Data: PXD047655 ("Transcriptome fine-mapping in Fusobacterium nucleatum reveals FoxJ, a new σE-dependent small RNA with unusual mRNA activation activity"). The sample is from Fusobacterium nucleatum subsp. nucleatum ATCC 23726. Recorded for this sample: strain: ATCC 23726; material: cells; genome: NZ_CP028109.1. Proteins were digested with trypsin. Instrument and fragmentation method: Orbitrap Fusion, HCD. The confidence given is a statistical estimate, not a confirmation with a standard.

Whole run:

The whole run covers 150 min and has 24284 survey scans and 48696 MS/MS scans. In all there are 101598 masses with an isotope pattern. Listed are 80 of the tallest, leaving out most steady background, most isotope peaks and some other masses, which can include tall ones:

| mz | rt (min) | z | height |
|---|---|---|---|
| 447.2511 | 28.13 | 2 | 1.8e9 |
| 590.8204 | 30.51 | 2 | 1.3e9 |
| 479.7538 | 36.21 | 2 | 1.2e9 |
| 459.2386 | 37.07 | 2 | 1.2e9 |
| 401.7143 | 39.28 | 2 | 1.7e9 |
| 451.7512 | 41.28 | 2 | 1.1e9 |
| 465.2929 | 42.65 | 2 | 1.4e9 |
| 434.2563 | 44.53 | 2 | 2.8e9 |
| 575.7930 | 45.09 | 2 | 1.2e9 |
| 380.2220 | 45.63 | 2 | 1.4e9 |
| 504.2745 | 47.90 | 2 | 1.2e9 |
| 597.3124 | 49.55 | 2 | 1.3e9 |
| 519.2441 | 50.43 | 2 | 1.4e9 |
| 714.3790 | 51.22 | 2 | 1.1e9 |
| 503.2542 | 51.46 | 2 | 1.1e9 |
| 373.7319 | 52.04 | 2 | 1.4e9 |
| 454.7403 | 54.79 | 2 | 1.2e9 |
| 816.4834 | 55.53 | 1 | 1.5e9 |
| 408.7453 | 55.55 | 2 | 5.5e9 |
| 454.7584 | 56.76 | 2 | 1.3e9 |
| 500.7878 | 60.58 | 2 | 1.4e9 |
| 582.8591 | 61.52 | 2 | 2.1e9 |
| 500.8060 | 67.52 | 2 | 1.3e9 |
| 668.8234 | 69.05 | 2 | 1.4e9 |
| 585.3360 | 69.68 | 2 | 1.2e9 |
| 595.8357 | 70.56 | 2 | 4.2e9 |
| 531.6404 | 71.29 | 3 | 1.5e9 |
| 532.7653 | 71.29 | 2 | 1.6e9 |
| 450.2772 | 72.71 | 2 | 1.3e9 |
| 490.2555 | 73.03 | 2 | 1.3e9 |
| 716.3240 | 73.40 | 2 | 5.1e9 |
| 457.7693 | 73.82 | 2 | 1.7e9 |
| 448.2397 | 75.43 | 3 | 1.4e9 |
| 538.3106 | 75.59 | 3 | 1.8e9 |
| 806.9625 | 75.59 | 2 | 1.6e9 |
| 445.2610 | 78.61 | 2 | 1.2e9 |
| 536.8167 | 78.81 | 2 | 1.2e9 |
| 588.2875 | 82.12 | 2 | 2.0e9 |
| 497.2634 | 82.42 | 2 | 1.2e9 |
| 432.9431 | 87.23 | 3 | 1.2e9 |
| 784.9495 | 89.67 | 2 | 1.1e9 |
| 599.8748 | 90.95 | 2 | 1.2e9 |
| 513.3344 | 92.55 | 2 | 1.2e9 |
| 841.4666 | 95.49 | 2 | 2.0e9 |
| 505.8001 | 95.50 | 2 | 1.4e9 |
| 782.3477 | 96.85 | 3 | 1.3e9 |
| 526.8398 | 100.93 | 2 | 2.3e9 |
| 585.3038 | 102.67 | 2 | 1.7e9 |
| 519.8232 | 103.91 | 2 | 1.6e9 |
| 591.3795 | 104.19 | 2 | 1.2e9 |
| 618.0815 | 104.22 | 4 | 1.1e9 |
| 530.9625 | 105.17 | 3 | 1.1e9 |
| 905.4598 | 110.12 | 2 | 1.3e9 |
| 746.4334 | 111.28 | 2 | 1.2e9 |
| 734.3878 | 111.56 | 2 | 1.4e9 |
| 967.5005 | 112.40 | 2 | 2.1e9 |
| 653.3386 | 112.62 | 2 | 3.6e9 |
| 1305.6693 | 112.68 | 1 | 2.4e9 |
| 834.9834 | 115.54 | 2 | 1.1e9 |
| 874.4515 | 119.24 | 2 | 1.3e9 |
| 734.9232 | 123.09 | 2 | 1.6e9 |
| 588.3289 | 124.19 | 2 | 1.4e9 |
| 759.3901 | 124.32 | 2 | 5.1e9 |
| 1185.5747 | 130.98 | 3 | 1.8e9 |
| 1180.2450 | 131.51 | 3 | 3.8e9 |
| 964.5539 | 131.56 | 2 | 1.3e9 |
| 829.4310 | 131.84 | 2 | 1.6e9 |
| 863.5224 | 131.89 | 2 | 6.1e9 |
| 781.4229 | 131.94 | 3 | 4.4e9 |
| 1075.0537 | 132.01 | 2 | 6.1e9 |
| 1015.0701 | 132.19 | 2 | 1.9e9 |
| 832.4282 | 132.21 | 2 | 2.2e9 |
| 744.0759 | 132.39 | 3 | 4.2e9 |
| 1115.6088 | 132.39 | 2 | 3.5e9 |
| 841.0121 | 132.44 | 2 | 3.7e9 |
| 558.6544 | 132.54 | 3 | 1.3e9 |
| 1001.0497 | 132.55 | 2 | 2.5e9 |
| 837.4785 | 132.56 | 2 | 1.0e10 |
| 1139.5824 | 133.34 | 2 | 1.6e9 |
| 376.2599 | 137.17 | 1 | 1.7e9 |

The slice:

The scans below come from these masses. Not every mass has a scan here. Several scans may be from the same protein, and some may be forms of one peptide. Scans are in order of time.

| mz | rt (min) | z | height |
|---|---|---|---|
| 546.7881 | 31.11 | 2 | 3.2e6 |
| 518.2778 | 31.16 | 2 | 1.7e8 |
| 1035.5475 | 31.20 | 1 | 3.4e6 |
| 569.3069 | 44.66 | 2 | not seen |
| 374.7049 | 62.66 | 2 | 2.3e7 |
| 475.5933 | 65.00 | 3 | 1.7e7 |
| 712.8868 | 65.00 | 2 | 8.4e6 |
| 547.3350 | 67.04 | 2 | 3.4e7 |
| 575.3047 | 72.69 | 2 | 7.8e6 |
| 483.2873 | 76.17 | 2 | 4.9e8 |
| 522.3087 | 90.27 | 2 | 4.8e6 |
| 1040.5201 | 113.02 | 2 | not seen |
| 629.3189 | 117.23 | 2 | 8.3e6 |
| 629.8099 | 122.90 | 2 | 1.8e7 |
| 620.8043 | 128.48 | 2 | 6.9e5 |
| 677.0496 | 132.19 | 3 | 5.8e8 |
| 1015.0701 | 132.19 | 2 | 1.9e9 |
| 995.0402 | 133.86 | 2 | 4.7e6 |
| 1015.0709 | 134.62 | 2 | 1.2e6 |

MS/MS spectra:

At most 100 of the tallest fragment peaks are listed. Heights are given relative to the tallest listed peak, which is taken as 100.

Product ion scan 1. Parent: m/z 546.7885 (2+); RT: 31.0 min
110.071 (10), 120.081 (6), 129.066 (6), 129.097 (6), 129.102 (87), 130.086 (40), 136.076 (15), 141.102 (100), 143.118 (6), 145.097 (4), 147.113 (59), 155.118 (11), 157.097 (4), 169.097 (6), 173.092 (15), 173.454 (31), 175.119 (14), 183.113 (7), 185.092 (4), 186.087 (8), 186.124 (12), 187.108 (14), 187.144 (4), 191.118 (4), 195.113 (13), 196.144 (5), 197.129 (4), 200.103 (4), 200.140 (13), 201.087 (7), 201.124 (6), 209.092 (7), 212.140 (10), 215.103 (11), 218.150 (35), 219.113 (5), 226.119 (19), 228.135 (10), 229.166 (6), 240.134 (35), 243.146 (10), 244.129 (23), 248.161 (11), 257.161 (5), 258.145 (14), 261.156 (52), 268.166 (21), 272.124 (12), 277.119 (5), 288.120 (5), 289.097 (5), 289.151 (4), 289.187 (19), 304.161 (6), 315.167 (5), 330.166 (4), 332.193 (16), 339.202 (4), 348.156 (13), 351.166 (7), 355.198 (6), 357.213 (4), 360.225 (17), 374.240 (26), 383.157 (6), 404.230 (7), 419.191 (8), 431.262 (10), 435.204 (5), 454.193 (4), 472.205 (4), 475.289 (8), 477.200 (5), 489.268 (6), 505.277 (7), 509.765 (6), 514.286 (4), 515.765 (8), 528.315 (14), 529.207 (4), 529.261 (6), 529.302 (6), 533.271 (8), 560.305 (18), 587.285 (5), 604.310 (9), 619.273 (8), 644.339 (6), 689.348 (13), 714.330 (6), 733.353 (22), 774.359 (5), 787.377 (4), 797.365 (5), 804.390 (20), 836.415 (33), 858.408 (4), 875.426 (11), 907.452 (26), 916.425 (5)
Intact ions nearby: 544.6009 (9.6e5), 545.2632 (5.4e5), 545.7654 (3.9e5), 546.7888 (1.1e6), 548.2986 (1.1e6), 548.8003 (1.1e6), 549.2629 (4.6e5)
Leading candidate: [+57.0215]-KAFEAEAAAK - more likely than not, 75%; alternatively K[+57.0215]AFEAEAAAK - less likely, 10%
Localization is not certain.
Annotation under the best match: 120.081: imm(F) | 129.102: y1-H2O | 130.086: y1-NH3 | 147.113: y1 | 186.124: b1 | 200.140: y2-H2O | 201.124: y2-NH3 | 218.150: y2 | 229.166: a2 | 240.134: b2-NH3 | 257.161: b2 | 272.124: internal AEA | 289.187: y3 | 348.156: internal AFE | 360.225: y4 | 404.230: b3 | 419.191: internal AFEA | 477.200: internal FEAE | 489.268: y5 | 505.277: a4 | 533.271: b4 | 560.305: y6 | 587.285: b5-NH3 | 604.310: b5 | 689.348: y7 | 733.353: b6 | 804.390: b7 | 836.415: y8 | 858.408: b8-NH3 | 875.426: b8 | 907.452: y9

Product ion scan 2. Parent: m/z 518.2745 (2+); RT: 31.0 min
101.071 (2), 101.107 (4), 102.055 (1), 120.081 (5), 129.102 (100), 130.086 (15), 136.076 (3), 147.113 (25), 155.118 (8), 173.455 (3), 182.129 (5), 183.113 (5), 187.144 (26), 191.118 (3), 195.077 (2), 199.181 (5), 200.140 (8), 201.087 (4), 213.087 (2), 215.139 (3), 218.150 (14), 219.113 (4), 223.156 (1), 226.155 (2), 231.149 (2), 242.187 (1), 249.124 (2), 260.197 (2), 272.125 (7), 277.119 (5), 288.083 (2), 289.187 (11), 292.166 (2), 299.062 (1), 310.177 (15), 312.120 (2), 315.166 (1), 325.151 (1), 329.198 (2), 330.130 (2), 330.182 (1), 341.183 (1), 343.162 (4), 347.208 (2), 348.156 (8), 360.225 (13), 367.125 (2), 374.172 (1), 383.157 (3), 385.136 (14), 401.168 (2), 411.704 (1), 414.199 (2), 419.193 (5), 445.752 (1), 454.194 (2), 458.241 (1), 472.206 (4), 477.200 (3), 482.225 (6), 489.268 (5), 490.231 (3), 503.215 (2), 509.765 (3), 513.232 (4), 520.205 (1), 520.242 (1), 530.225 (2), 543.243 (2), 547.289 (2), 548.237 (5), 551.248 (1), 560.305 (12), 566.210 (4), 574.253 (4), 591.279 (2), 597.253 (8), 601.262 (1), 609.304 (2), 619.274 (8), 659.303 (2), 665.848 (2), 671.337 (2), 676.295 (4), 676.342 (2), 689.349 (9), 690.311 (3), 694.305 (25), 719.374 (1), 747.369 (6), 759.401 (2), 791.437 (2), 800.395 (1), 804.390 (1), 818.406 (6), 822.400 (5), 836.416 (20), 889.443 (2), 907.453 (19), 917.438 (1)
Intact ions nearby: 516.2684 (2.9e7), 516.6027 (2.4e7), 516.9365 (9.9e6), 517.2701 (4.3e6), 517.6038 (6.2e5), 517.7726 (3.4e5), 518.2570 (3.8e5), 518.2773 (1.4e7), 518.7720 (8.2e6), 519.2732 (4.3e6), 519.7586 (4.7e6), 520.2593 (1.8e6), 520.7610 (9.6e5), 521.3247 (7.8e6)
Leading candidate: KAFEAEAAAK - highly likely, 90%
Annotation: 101.107: a1 | 102.055: imm(E) | 120.081: imm(F) | 129.102: y1-H2O | 130.086: y1-NH3 | 147.113: y1 | 182.129: b2-H2O | 183.113: b2-NH3 | 200.140: b2 | 218.150: y2 | 272.125: internal AEA | 289.187: y3 | 312.120: internal EAE-H2O | 329.198: b3-H2O | 330.130: internal EAE | 330.182: b3-NH3 | 343.162: internal AEAA | 347.208: b3 | 348.156: internal AFE | 360.225: y4 | 401.168: internal EAEA | 419.193: internal AFEA | 458.241: b4-H2O | 477.200: internal FEAE | 489.268: y5 | 509.765: parent-NH3++ | 547.289: b5 | 560.305: y6 | 659.303: b6-NH3 | 671.337: y7-H2O | 689.349: y7 | 719.374: a7 | 747.369: b7 | 800.395: b8-H2O | 818.406: b8 | 836.416: y8 | 889.443: b9 | 907.453: y9

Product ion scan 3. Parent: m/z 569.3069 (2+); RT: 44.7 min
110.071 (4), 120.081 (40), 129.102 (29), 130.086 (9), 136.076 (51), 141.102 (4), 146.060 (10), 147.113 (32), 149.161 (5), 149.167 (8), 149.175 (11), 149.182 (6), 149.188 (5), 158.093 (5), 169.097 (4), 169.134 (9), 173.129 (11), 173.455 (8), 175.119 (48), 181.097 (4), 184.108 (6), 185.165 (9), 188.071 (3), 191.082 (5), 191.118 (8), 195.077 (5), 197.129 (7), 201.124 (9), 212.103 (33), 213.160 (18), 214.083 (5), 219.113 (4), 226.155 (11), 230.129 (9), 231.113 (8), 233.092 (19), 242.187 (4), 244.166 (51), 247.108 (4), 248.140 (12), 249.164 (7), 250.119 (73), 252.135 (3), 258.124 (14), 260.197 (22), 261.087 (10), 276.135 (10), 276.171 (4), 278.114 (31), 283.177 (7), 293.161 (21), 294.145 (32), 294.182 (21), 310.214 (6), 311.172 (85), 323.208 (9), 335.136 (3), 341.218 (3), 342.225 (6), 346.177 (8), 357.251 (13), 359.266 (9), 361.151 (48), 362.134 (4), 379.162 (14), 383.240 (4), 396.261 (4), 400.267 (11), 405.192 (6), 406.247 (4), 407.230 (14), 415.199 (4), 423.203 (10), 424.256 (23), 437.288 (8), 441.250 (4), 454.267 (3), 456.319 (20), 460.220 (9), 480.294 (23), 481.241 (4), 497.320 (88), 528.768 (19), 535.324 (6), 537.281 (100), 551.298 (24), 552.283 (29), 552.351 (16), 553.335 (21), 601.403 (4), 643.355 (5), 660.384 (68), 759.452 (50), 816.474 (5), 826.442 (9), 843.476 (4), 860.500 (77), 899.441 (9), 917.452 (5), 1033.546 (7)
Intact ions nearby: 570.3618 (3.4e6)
Leading candidate: NYTVYPPKR - almost certain, 99%
Annotation: 136.076: imm(Y) | 158.093: y1-NH3 | 175.119: y1 | 249.164: y4++ | 250.119: a2 | 261.087: b2-NH3 | 278.114: b2 | 323.208: internal PPK | 361.151: b3-H2O | 362.134: b3-NH3 | 379.162: b3 | 383.240: y3-NH3 | 400.267: y3 | 460.220: b4-H2O | 480.294: y4-NH3 | 497.320: y4 | 643.355: y5-NH3 | 660.384: y5 | 759.452: y6 | 843.476: y7-NH3 | 860.500: y7

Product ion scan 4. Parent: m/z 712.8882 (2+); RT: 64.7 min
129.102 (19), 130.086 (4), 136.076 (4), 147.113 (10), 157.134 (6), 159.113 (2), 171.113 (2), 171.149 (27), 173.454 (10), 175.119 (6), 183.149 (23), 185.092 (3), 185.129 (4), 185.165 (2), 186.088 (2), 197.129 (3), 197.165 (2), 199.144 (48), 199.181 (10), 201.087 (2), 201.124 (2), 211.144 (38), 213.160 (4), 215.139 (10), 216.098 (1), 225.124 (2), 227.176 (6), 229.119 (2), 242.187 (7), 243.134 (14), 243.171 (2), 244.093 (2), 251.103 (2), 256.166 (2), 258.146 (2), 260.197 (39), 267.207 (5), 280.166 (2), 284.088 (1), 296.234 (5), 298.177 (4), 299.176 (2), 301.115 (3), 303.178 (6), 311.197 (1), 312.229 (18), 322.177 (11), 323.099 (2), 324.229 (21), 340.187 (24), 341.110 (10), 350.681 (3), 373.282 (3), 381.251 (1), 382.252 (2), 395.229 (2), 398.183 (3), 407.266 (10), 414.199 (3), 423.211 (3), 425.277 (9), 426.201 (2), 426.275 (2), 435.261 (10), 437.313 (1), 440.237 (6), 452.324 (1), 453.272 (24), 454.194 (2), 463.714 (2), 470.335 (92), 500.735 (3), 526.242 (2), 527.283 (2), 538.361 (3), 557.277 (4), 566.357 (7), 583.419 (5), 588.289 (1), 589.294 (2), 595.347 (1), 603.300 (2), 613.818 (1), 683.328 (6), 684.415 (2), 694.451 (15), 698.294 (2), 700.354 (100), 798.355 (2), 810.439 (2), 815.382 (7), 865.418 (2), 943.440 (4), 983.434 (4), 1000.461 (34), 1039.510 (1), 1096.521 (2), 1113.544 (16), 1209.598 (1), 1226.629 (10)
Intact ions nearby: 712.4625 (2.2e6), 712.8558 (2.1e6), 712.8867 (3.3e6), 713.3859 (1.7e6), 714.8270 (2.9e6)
Leading candidate: VVLLGQDPYHQR - almost certain, 99%
Annotation: 136.076: imm(Y) | 171.149: a2 | 175.119: y1 | 199.144: b2 | 301.115: internal GQD | 303.178: y2 | 312.229: b3 | 398.183: internal PYH | 414.199: internal LGQD | 423.211: y3-NH3 | 440.237: y3 | 463.714: y7-NH3++ | 500.735: y8++ | 526.242: internal PYHQ | 557.277: y9++ | 603.300: y4 | 613.818: y10++ | 683.328: y5-NH3 | 700.354: y5 | 798.355: y6-NH3 | 815.382: y6 | 943.440: y7 | 983.434: y8-NH3 | 1000.461: y8 | 1096.521: y9-NH3 | 1113.544: y9 | 1209.598: y10-NH3 | 1226.629: y10

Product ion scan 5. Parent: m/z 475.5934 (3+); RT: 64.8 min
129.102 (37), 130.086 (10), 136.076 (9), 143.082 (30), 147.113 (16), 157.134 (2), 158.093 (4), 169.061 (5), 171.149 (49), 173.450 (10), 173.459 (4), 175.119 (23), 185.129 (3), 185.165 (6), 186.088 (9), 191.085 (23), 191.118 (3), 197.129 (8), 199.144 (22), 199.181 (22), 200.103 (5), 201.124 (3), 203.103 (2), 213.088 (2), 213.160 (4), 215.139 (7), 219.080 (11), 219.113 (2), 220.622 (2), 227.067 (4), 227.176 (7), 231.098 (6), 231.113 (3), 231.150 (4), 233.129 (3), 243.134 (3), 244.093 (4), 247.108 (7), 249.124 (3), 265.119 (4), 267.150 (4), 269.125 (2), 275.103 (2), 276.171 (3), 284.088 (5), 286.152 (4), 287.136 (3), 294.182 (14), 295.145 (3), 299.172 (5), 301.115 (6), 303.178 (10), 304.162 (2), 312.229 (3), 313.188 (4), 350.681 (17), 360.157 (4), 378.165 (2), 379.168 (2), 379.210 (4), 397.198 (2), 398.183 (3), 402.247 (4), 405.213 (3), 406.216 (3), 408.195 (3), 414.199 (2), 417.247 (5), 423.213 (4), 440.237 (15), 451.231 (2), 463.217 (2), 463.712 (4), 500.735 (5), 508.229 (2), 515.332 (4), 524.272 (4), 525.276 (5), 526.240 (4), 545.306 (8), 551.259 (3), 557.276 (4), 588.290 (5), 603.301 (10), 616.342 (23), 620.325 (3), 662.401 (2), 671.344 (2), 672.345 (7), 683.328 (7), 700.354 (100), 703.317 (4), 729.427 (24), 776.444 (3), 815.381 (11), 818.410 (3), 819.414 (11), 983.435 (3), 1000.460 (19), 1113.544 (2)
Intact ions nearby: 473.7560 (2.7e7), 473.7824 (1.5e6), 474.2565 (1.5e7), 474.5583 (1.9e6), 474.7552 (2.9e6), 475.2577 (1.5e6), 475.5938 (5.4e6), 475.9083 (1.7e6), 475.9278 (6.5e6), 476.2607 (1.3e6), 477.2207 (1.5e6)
The same neutral mass as scan 4, in a different charge state and at about the same time. Recurring here: that scan's y3, y4, y5, y6, y8, y8++, y9 and y9++.
Leading candidate: VVLLGQDPYHQR - almost certain, 99%
Annotation: 136.076: imm(Y) | 158.093: y1-NH3 | 171.149: a2 | 175.119: y1 | 185.165: internal VL-CO | 186.088: internal GQ | 199.144: b2 | 199.181: internal LL-CO | 213.088: internal DP | 213.160: internal VL | 220.622: y3++ | 227.176: internal LL | 244.093: internal QD | 286.152: y2-NH3 | 299.172: internal LGQ | 301.115: internal GQD | 303.178: y2 | 312.229: b3 | 350.681: y5++ | 398.183: internal PYH | 408.195: y6++ | 414.199: internal LGQD | 423.213: y3-NH3 | 440.237: y3 | 463.217: y7-H2O++ | 463.712: y7-NH3++ | 500.735: y8++ | 526.240: internal PYHQ | 557.276: y9++ | 603.301: y4 | 683.328: y5-NH3 | 700.354: y5 | 815.381: y6 | 983.435: y8-NH3 | 1000.460: y8 | 1113.544: y9
Further peaks fit a co-eluting peptide: ATNFLVGAR, 2+, precursor 474.77. Ions: 287.136: b3 | 402.247: y4 | 515.332: y5 | 662.401: y6 | 776.444: y7

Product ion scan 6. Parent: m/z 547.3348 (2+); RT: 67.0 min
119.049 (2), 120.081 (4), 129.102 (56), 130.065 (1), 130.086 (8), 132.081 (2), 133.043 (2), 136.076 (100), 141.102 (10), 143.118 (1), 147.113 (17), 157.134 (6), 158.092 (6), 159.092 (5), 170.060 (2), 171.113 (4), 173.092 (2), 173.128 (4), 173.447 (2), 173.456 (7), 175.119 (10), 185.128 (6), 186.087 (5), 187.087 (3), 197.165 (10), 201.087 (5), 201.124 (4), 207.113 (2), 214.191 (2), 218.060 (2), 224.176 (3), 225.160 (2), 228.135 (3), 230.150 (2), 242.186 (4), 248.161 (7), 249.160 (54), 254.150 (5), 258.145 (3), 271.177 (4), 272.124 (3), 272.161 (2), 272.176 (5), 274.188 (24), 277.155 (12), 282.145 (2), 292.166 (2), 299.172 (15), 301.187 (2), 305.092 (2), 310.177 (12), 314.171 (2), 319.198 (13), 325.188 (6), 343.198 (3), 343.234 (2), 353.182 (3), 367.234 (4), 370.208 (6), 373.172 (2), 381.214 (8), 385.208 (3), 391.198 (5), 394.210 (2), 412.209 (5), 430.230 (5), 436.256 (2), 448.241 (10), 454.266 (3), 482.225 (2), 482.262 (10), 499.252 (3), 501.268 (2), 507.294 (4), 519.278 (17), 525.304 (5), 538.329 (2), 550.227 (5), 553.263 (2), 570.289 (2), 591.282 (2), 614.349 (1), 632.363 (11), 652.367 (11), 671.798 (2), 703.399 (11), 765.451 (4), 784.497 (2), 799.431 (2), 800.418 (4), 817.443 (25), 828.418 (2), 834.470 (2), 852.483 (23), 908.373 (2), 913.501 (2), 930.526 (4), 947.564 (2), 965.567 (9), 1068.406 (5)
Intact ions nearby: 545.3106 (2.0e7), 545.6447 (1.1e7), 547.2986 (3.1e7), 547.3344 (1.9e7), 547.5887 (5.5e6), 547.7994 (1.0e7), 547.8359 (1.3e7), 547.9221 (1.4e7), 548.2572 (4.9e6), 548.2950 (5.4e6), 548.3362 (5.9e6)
Leading candidate: KLSIGLTAYK - about even, 50%; alternatively KISIGLTAYK - about even, 50%
These differ only by I and L, which have the same mass.
Annotation under the best match: 129.102: y1-H2O | 130.086: y1-NH3 | 136.076: imm(Y) | 147.113: y1 | 214.191: a2 | 224.176: b2-H2O | 225.160: b2-NH3 | 242.186: b2 | 254.150: internal GLT-H2O | 258.145: internal SIG | 272.161: internal GLT | 292.166: y2-H2O | 310.177: y2 | 343.198: internal GLTA | 381.214: y3 | 482.262: y4 | 538.329: parent-H2O++ | 652.367: y6 | 765.451: y7 | 784.497: b8 | 834.470: y8-H2O | 852.483: y8 | 930.526: b9-NH3 | 947.564: b9 | 965.567: y9

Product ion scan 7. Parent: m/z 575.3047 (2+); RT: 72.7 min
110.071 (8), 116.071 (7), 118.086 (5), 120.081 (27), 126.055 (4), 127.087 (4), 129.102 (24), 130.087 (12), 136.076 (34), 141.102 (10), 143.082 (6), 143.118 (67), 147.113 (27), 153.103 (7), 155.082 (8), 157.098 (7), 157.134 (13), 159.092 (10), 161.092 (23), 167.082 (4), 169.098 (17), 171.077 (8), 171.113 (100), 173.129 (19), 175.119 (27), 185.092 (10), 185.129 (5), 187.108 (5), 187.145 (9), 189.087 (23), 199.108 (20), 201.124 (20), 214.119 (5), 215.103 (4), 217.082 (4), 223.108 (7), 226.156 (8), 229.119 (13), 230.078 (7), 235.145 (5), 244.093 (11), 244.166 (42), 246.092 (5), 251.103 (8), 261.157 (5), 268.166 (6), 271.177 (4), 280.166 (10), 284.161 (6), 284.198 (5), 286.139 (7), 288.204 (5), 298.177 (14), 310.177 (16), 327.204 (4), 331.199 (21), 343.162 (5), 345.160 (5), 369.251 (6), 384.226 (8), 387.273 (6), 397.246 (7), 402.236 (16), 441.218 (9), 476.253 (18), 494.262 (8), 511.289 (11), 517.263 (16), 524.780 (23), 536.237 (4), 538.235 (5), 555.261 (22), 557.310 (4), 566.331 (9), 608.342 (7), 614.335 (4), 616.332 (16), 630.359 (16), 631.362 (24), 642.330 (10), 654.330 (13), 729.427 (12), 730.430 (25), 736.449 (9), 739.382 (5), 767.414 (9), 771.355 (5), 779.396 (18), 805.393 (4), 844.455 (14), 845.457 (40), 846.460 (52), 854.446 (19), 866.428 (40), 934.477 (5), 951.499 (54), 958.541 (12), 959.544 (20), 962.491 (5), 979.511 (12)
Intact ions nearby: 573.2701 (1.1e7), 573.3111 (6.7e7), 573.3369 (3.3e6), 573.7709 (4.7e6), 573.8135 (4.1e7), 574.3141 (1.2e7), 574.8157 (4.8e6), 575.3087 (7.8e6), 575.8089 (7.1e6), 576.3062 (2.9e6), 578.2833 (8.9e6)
Leading candidate: TPPSLVNMYK - almost certain, 99%
Annotation: 129.102: y1-H2O | 130.087: y1-NH3 | 136.076: imm(Y) | 147.113: y1 | 171.113: a2 | 199.108: b2 | 268.166: a3 | 280.166: internal PSL-H2O | 298.177: internal PSL | 310.177: y2 | 327.204: internal LVN | 345.160: internal VNM | 397.246: internal PSLV | 441.218: y3 | 476.253: y8++ | 511.289: internal PSLVN | 524.780: y9++ | 538.235: y4-NH3 | 555.261: y4 | 608.342: internal PPSLVN | 642.330: internal PSLVNM | 654.330: y5 | 767.414: y6 | 854.446: y7 | 934.477: y8-NH3 | 951.499: y8
Further peaks fit a co-eluting peptide: GIISYVDASPK, 2+, precursor 575.31. Ions: 244.166: y2 | 284.198: b3 | 331.199: y3 | 402.236: y4 | 517.263: y5 | 616.332: y6 | 779.396: y7 | 866.428: y8 | 979.511: y9

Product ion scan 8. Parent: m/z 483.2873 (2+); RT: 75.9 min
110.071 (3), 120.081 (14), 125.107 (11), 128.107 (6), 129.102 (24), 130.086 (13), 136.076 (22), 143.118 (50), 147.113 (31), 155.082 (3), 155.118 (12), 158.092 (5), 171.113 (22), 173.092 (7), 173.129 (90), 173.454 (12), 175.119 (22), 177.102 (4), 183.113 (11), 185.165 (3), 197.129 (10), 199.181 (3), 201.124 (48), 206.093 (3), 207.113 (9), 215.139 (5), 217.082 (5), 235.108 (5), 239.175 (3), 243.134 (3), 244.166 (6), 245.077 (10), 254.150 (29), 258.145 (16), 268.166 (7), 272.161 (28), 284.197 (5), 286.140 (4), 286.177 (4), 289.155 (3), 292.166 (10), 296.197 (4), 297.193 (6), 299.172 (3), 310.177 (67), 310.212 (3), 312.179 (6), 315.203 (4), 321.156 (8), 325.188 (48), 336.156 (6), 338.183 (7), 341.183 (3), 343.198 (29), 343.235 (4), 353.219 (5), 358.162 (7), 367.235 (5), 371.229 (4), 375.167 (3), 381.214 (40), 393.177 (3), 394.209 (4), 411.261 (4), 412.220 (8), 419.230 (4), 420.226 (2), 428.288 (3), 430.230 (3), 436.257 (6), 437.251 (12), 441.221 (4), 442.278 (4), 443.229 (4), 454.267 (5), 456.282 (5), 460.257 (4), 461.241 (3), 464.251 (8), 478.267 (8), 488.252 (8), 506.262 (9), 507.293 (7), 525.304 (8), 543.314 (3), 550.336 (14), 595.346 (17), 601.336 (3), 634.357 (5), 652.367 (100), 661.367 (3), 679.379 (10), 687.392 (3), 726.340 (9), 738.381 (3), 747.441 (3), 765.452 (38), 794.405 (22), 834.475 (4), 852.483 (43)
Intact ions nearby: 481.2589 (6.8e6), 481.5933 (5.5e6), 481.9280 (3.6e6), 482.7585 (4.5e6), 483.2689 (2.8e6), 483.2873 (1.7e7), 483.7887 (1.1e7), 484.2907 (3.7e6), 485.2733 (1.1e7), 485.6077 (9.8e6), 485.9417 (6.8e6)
Leading candidate: LSIGLTAYK - about even, 50%; alternatively ISIGLTAYK - about even, 50%
These differ only by I and L, which have the same mass.
Annotation under the best match: 129.102: y1-H2O | 130.086: y1-NH3 | 136.076: imm(Y) | 143.118: internal IG-CO | 147.113: y1 | 155.082: internal TA-H2O | 171.113: internal IG | 173.092: internal TA | 173.129: a2 | 183.113: b2-H2O | 197.129: internal LT-H2O | 201.124: b2 | 207.113: internal AY-CO | 215.139: internal LT | 235.108: internal AY | 254.150: internal GLT-H2O | 258.145: internal SIG | 268.166: internal LTA-H2O | 272.161: internal GLT | 284.197: internal IGL | 286.177: internal LTA | 292.166: y2-H2O | 296.197: b3-H2O | 310.177: y2 | 336.156: internal TAY | 343.198: internal GLTA | 343.235: a4 | 353.219: b4-H2O | 371.229: b4 | 381.214: y3 | 464.251: y4-H2O | 595.346: y5 | 634.357: y6-H2O | 652.367: y6 | 747.441: y7-H2O | 765.452: y7 | 834.475: y8-H2O | 852.483: y8

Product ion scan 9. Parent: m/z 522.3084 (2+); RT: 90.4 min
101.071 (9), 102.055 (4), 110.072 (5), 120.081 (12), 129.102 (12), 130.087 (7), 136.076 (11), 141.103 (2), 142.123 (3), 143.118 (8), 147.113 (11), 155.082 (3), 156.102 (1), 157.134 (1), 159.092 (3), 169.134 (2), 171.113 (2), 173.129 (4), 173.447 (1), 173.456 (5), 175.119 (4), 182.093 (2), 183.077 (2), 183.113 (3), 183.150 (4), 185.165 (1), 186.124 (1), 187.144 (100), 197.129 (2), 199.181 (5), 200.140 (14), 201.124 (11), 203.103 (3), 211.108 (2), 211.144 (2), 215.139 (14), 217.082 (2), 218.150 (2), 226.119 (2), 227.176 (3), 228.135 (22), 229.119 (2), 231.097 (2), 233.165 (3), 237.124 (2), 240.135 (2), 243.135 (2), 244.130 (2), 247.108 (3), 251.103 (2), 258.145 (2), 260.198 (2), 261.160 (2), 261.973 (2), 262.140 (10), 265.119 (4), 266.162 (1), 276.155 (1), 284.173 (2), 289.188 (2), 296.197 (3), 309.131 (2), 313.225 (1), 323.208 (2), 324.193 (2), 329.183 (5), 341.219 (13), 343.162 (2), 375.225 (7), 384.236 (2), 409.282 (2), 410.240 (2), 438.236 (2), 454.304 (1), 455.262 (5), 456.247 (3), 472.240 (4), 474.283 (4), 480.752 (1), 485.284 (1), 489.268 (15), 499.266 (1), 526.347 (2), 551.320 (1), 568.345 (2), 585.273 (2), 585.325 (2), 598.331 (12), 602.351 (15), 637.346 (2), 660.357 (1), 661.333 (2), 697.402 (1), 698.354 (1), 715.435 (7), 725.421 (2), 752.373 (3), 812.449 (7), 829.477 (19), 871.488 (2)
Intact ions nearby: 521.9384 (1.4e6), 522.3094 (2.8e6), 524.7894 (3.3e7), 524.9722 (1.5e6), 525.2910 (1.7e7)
Leading candidate: TLNLLNLDK - almost certain, 99%
Annotation: 129.102: y1-H2O | 130.087: y1-NH3 | 147.113: y1 | 187.144: a2 | 197.129: b2-H2O | 199.181: internal LL-CO | 200.140: internal LN-CO | 201.124: internal LD-CO | 215.139: b2 | 227.176: internal LL | 228.135: internal LN | 229.119: internal LD | 244.130: y2-H2O | 262.140: y2 | 329.183: b3 | 341.219: internal LNL | 343.162: internal NLD | 375.225: y3 | 454.304: internal LNLL | 455.262: internal NLLN | 456.247: internal LNLD | 472.240: y4-NH3 | 489.268: y4 | 585.325: y5-NH3 | 602.351: y5 | 715.435: y6 | 812.449: y7-NH3 | 829.477: y7

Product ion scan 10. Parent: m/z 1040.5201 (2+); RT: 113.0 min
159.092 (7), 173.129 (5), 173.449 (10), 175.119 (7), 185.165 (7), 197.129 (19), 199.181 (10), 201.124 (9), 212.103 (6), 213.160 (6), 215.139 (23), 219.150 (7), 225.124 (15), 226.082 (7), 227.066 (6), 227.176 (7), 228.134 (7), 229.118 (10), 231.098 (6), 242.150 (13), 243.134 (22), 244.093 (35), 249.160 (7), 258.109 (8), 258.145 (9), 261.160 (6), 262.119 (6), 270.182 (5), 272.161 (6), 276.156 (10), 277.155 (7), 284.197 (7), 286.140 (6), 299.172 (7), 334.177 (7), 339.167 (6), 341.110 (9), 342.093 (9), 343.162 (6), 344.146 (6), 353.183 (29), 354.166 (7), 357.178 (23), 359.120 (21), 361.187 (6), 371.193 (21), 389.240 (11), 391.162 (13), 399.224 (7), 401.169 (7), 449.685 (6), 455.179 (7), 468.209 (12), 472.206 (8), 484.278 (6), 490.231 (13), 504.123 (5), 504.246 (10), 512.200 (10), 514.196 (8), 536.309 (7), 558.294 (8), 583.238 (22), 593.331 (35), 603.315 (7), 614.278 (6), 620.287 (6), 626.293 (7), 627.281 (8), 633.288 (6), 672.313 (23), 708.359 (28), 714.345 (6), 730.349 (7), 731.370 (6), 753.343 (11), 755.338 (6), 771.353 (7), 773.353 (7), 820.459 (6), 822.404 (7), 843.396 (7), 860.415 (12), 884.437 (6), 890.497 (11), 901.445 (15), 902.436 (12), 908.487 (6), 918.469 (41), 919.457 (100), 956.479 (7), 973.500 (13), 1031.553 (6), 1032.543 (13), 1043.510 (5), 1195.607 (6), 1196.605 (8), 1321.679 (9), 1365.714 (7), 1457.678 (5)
Leading candidate: ELQDDLGLYIPNN[+0.9840]GFLEK at M+1 - highly likely, 90%
Annotation: 215.139: a2 | 225.124: b2-H2O | 243.134: b2 | 258.145: y2-H2O | 276.156: y2 | 284.197: internal LGL | 286.140: internal DLG | 334.177: internal GLY | 344.146: internal DDL | 353.183: b3-H2O | 354.166: b3-NH3 | 357.178: internal LQD | 359.120: internal QDD | 371.193: b3 | 389.240: y3 | 399.224: internal DLGL | 401.169: internal DDLG | 468.209: b4-H2O | 472.206: internal LQDD | 536.309: y4 | 583.238: b5-H2O | 593.331: y5 | 708.359: y6 | 753.343: b7-H2O | 771.353: b7 | 822.404: y7 | 884.437: b8 | 901.445: y8-H2O | 902.436: y8-NH3 | 919.457: y8 | 1032.543: y9 | 1195.607: y10 | 1196.605: y10 M+1 | 1365.714: y12

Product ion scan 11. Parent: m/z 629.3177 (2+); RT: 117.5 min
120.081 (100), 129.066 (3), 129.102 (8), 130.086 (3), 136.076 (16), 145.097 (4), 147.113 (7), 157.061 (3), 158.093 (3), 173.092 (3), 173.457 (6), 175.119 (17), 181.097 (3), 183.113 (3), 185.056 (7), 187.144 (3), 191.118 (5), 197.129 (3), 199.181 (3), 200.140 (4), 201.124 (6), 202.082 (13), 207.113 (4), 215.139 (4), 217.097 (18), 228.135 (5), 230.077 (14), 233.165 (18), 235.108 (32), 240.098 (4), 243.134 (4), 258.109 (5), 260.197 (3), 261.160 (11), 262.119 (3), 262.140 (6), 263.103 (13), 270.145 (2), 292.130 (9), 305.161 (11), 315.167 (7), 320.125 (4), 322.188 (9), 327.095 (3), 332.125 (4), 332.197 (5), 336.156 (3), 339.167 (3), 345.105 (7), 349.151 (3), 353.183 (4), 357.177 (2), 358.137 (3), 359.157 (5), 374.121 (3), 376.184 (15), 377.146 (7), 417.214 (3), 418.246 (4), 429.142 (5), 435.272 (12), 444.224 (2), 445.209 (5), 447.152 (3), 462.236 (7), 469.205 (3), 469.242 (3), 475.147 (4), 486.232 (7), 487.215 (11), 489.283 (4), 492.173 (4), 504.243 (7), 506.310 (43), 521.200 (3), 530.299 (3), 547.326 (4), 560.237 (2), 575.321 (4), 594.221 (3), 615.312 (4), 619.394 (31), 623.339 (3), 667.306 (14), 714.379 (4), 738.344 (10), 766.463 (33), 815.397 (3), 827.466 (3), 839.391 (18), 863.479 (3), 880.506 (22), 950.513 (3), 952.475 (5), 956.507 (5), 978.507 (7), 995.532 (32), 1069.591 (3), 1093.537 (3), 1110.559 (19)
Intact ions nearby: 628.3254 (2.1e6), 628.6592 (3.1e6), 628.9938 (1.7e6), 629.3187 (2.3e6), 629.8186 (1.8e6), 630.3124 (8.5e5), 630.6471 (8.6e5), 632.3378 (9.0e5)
Leading candidate: FDDNFIALFR - almost certain, 99%
Annotation: 120.081: imm(F) | 158.093: y1-NH3 | 175.119: y1 | 202.082: internal DN-CO | 230.077: internal DN | 235.108: a2 | 262.119: internal NF | 263.103: b2 | 305.161: y2-NH3 | 322.188: y2 | 332.197: internal FIA | 345.105: internal DDN | 377.146: internal DNF | 418.246: y3-NH3 | 435.272: y3 | 475.147: b4-NH3 | 489.283: y4-NH3 | 492.173: b4 | 506.310: y4 | 619.394: y5 | 766.463: y6 | 863.479: y7-NH3 | 880.506: y7 | 978.507: y8-NH3 | 995.532: y8 | 1093.537: y9-NH3 | 1110.559: y9
Further peaks fit a co-eluting peptide: LFSNIEQVITAYQNDK, 3+, precursor 628.32. Ions: 147.113: y1 | 261.160: b2 | 262.140: y2 | 376.184: y3 | 462.236: b4 | 504.243: y4 | 575.321: b5 | 667.306: y5 | 738.344: y6 | 839.391: y7 | 952.475: y8

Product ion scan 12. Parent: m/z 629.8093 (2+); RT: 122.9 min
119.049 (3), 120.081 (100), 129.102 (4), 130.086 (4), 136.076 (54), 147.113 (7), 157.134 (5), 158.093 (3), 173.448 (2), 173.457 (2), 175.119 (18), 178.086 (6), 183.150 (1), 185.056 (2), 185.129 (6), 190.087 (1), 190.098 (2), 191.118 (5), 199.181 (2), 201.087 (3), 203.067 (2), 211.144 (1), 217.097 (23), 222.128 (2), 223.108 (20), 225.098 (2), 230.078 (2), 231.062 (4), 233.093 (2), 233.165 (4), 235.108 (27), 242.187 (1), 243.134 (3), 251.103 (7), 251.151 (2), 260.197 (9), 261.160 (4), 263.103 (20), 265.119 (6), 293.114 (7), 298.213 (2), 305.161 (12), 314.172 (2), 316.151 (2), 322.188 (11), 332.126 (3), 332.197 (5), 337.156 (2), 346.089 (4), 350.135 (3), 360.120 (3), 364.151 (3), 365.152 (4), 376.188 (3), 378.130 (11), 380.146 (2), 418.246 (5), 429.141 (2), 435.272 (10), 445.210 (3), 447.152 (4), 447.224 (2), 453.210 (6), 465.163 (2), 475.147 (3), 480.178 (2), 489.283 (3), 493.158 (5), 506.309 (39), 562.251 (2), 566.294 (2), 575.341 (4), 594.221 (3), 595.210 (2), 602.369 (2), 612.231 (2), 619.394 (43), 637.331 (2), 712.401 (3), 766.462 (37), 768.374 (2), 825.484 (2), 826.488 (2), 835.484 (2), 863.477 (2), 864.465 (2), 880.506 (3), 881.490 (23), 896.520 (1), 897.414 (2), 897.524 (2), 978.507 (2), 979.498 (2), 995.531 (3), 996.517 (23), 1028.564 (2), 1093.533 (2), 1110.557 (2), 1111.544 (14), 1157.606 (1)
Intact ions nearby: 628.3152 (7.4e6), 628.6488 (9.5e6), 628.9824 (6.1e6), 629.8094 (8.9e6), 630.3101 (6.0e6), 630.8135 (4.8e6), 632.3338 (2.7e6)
Relative to scan 11, the neutral mass is about 0.98 Da heavier. Shared peaks include scan 11's b2, y1, y2, y3, y4, y5 and y6. Shifted by that mass: scan 11's b4 to 493.158, y7 to 881.490, y8 to 996.517, y9 to 1111.544.
Leading candidate: FDDN[+0.9840]FIALFR - almost certain, 99%
Annotation: 120.081: imm(F) | 157.134: internal IA-CO | 158.093: y1-NH3 | 175.119: y1 | 185.129: internal IA | 203.067: internal DD-CO | 231.062: internal DD | 233.165: internal FI-CO | 235.108: a2 | 261.160: internal FI | 263.103: b2 | 298.213: internal IAL | 305.161: y2-NH3 | 322.188: y2 | 332.197: internal FIA | 346.089: internal DDN[+0.9840] | 350.135: a3 | 360.120: b3-H2O | 376.188: internal N[+0.9840]FI | 378.130: b3 | 418.246: y3-NH3 | 435.272: y3 | 447.224: internal N[+0.9840]FIA | 465.163: a4 | 475.147: b4-H2O | 489.283: y4-NH3 | 493.158: b4 | 506.309: y4 | 602.369: y5-NH3 | 619.394: y5 | 766.462: y6 | 864.465: y7-NH3 | 881.490: y7 | 978.507: y8-H2O | 979.498: y8-NH3 | 996.517: y8 | 1093.533: y9-H2O | 1111.544: y9

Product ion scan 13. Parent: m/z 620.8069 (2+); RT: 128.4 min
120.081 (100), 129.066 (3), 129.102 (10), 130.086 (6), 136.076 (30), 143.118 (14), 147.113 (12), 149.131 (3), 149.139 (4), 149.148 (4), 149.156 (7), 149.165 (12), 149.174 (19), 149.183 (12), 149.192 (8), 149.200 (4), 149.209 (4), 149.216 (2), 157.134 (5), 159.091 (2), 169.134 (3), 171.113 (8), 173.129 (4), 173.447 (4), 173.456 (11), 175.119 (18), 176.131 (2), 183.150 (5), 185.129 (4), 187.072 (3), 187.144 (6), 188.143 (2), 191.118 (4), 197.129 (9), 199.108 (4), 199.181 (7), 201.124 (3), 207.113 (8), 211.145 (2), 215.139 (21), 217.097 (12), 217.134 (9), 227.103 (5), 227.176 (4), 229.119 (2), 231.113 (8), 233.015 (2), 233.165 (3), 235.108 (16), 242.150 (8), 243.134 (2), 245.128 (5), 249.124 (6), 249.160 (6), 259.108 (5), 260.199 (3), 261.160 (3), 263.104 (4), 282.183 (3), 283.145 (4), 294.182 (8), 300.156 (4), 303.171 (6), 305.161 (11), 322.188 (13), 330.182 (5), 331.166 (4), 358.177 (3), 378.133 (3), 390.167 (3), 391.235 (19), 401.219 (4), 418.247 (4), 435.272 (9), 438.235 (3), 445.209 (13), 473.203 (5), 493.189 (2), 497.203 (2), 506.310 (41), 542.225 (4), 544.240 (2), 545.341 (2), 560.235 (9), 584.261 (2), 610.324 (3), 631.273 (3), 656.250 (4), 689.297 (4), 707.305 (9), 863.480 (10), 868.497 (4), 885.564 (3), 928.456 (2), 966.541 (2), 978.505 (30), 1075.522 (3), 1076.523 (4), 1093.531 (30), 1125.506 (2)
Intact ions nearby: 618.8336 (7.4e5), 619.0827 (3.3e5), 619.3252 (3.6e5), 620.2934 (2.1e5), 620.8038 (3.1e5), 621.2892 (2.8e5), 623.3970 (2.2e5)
Against scan 11, this peptide measures about 17.02 Da lighter. Recurring here: scan 11's b2, y1, y2, y3 and y4. Moved by the same mass: that scan's y7 to 863.480, y8 to 978.505, y9 to 1093.531.
Leading candidate: FDDN[-17.0265]FIALFR - more likely than not, 70%; alternatively none of these - less likely, 30%
Annotation: 120.081: imm(F) | 175.119: y1 | 235.108: a2 | 263.104: b2 | 305.161: y2-NH3 | 322.188: y2 | 358.177: internal N[-17.0265]FI | 378.133: b3 | 418.247: y3-NH3 | 435.272: y3 | 473.203: internal DN[-17.0265]FI | 506.310: y4 | 863.480: y7 | 978.505: y8 | 1075.522: y9-H2O | 1093.531: y9

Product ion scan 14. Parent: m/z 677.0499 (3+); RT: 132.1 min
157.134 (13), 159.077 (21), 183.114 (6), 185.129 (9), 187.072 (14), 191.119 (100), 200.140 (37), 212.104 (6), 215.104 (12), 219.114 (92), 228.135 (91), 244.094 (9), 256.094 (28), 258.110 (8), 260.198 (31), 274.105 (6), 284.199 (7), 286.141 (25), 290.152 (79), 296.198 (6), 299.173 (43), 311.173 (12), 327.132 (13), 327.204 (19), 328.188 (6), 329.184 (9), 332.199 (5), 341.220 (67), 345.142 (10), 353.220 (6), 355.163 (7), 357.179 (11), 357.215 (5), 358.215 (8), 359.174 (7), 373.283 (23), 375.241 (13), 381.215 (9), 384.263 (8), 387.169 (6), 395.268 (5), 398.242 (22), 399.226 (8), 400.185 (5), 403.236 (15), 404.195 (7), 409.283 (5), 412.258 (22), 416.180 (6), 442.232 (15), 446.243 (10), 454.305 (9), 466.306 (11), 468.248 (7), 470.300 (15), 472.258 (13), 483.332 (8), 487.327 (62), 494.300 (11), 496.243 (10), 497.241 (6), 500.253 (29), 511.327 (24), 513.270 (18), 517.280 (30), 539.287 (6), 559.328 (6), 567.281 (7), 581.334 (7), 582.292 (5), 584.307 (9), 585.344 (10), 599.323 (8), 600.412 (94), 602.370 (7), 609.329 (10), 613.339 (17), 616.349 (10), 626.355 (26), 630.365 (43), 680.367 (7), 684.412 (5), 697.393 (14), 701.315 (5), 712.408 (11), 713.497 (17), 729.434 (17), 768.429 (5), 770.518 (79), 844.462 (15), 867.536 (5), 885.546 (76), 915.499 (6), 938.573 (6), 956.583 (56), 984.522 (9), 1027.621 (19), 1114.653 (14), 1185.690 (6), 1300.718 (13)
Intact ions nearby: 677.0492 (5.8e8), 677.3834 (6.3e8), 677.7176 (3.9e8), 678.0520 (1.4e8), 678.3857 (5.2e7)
Leading candidate: AFAINLVDASAADGIINLLK - almost certain, 99%
Annotation: 157.134: internal AI-CO | 159.077: internal AS | 185.129: internal AI | 187.072: internal DA | 191.119: a2 | 200.140: internal IN-CO | 215.104: internal VD | 219.114: b2 | 228.135: internal IN | 244.094: internal ADG | 256.094: internal DAS-H2O | 258.110: internal AAD | 260.198: y2 | 274.105: internal DAS | 284.199: internal GII | 286.141: internal VDA | 290.152: b3 | 299.173: internal AIN | 327.204: internal NLV | 328.188: internal LVD | 332.199: internal FAI | 341.220: internal INL | 345.142: internal DASA | 357.179: internal ADGI | 373.283: y3 | 375.241: a4 | 398.242: internal GIIN | 399.226: internal LVDA | 403.236: b4 | 412.258: internal AINL | 442.232: internal NLVD | 446.243: internal FAIN | 454.305: internal IINL | 470.300: y4-NH3 | 487.327: y4 | 500.253: b5-NH3 | 517.280: b5 | 600.412: y5 | 602.370: a6 | 613.339: b6-NH3 | 630.365: b6 | 712.408: b7-NH3 | 713.497: y6 | 729.434: b7 | 770.518: y7 | 844.462: b8 | 867.536: y8-H2O | 885.546: y8 | 915.499: b9 | 938.573: y9-H2O | 956.583: y9 | 984.522: b10-H2O | 1027.621: y10 | 1114.653: y11 | 1185.690: y12 | 1300.718: y13

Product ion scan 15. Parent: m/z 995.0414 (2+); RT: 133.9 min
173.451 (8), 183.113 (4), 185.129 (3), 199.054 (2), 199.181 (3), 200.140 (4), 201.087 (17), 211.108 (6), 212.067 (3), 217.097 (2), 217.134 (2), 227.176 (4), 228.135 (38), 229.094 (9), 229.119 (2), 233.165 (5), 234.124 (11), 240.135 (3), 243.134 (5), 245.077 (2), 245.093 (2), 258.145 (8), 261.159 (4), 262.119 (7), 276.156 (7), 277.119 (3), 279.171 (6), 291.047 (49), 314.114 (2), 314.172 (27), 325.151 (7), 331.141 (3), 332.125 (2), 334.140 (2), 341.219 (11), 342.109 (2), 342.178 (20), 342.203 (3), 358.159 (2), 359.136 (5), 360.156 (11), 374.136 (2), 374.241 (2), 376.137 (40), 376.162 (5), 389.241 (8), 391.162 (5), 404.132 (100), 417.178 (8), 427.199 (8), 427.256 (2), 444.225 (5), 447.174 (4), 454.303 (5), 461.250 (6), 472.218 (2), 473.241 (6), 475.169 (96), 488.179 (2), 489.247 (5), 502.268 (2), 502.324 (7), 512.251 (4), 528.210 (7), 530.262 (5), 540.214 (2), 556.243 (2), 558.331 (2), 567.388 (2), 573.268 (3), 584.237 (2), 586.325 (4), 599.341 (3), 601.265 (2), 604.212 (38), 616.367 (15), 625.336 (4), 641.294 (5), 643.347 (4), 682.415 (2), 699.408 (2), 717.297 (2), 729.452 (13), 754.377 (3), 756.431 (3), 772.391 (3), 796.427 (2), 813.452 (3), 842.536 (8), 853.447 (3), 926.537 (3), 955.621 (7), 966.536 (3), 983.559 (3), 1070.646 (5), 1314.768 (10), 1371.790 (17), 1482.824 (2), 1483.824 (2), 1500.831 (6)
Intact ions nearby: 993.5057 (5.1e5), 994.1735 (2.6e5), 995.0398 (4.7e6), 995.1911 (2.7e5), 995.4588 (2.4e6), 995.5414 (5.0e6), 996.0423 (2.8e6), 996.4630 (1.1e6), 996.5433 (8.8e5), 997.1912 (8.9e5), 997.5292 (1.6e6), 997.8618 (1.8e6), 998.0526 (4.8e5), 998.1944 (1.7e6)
Leading candidate: LNNFEGPFDLLLNLIEK - almost certain, 99%
Annotation: 200.140: a2 | 211.108: b2-NH3 | 228.135: b2 | 258.145: y2-H2O | 276.156: y2 | 325.151: b3-NH3 | 334.140: internal FEG | 341.219: internal LLN | 342.178: b3 | 342.203: internal DLL | 360.156: internal PFD | 376.162: internal NNF | 389.241: y3 | 391.162: internal NFE | 417.178: internal GPFD | 454.303: internal LLLN | 461.250: a4 | 472.218: b4-NH3 | 473.241: internal PFDL | 489.247: b4 | 502.324: y4 | 586.325: internal PFDLL | 599.341: y5-NH3 | 601.265: b5-NH3 | 616.367: y5 | 699.408: internal PFDLLL | 729.452: y6 | 842.536: y7 | 955.621: y8 | 1070.646: y9 | 1314.768: y11 | 1371.790: y12 | 1482.824: y13-H2O | 1483.824: y13-H2O M+1 | 1500.831: y13

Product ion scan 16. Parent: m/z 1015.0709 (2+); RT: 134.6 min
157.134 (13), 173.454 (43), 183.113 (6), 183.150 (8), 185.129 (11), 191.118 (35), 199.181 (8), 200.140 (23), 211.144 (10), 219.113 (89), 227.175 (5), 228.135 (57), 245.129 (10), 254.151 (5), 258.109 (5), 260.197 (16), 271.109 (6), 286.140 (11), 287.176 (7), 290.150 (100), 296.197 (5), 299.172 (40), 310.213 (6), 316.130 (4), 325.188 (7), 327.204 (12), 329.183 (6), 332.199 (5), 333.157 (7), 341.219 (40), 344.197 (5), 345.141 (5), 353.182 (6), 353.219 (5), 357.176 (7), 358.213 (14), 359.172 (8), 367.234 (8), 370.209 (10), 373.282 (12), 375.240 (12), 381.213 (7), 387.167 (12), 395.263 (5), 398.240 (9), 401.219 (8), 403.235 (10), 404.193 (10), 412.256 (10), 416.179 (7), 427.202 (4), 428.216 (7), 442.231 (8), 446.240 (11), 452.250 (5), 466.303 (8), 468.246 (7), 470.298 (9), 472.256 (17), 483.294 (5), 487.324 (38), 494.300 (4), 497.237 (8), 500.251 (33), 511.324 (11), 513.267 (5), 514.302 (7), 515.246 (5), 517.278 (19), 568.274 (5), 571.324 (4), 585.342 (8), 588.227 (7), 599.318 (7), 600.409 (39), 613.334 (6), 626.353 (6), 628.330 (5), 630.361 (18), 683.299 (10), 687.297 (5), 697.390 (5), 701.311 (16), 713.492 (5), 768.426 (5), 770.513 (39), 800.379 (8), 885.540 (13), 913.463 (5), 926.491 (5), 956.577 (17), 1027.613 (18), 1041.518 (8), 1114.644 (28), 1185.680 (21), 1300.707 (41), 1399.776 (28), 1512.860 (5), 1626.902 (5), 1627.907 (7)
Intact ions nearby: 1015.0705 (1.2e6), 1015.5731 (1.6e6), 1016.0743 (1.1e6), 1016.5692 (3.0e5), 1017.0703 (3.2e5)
The same neutral mass as scan 14, at another charge, but 2 min later. Recurring here: scan 14's y6, y7, y8, y9, y10, y11, y12 and y13.
Leading candidate: AFAINLVDASAADGIINLLK - almost certain, 99%
Annotation: 157.134: internal AI-CO | 185.129: internal AI | 191.118: a2 | 199.181: internal II-CO | 200.140: internal IN-CO | 219.113: b2 | 227.175: internal II | 228.135: internal IN | 258.109: internal AAD | 260.197: y2 | 286.140: internal VDA | 290.150: b3 | 299.172: internal AIN | 327.204: internal NLV | 332.199: internal FAI | 341.219: internal INL | 345.141: internal DASA | 357.176: internal ADGI | 373.282: y3 | 375.240: a4 | 398.240: internal GIIN | 403.235: b4 | 412.256: internal AINL | 442.231: internal NLVD | 446.240: internal FAIN | 470.298: y4-NH3 | 487.324: y4 | 500.251: b5-NH3 | 517.278: b5 | 600.409: y5 | 613.334: b6-NH3 | 630.361: b6 | 713.492: y6 | 770.513: y7 | 885.540: y8 | 956.577: y9 | 1027.613: y10 | 1114.644: y11 | 1185.680: y12 | 1300.707: y13 | 1399.776: y14 | 1512.860: y15 | 1626.902: y16 | 1627.907: y16 M+1

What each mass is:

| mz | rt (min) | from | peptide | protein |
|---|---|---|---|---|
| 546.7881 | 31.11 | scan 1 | [+57.0215]-KAFEAEAAAK (site uncertain) | mglB |
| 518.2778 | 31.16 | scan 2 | KAFEAEAAAK | mglB |
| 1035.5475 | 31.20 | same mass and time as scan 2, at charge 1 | KAFEAEAAAK | mglB |
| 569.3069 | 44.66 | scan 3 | NYTVYPPKR | ung |
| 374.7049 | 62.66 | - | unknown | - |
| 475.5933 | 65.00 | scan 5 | VVLLGQDPYHQR | ung |
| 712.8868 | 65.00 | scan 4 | VVLLGQDPYHQR | ung |
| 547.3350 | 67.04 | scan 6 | KLSIGLTAYK (I or L uncertain) | mglB |
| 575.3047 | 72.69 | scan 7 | TPPSLVNMYK | ung |
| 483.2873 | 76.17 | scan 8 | LSIGLTAYK (I or L uncertain) | mglB |
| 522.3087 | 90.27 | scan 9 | TLNLLNLDK | Segregation and condensation protein A (D5RBN3) |
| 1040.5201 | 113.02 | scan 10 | ELQDDLGLYIPNN[+0.9840]GFLEK at M+1 | ung |
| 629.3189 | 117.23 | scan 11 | FDDNFIALFR | mglB |
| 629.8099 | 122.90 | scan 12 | FDDN[+0.9840]FIALFR | mglB |
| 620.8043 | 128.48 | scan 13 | FDDN[-17.0265]FIALFR (uncertain) | mglB, if the peptide is right |
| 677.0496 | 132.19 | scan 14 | AFAINLVDASAADGIINLLK | mglB |
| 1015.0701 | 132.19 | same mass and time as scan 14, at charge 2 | AFAINLVDASAADGIINLLK | mglB |
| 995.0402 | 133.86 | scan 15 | LNNFEGPFDLLLNLIEK | Segregation and condensation protein A (D5RBN3) |
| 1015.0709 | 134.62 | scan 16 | AFAINLVDASAADGIINLLK | mglB |

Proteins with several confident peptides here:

- Scans 1, 2, 6, 8, 11, 12, 14 and 16: 5 peptides of D-galactose/methyl-galactoside binding periplasmic protein MglB (mglB, D5RD12). These scans cover residues 36-65 and 97-116 of its 341 residues. Scan 13 may belong here too.
- Scans 3, 4, 5, 7 and 10: 4 peptides of Uracil-DNA glycosylase (ung, Q8R634). These scans cover residues 34-42, 58-69 and 85-112 of its 226 residues.
- Scans 9 and 15: 2 peptides of Segregation and condensation protein A (HMPREF0397_0618, D5RBN3). These scans cover residues 8-24 and 71-79 of its 225 residues.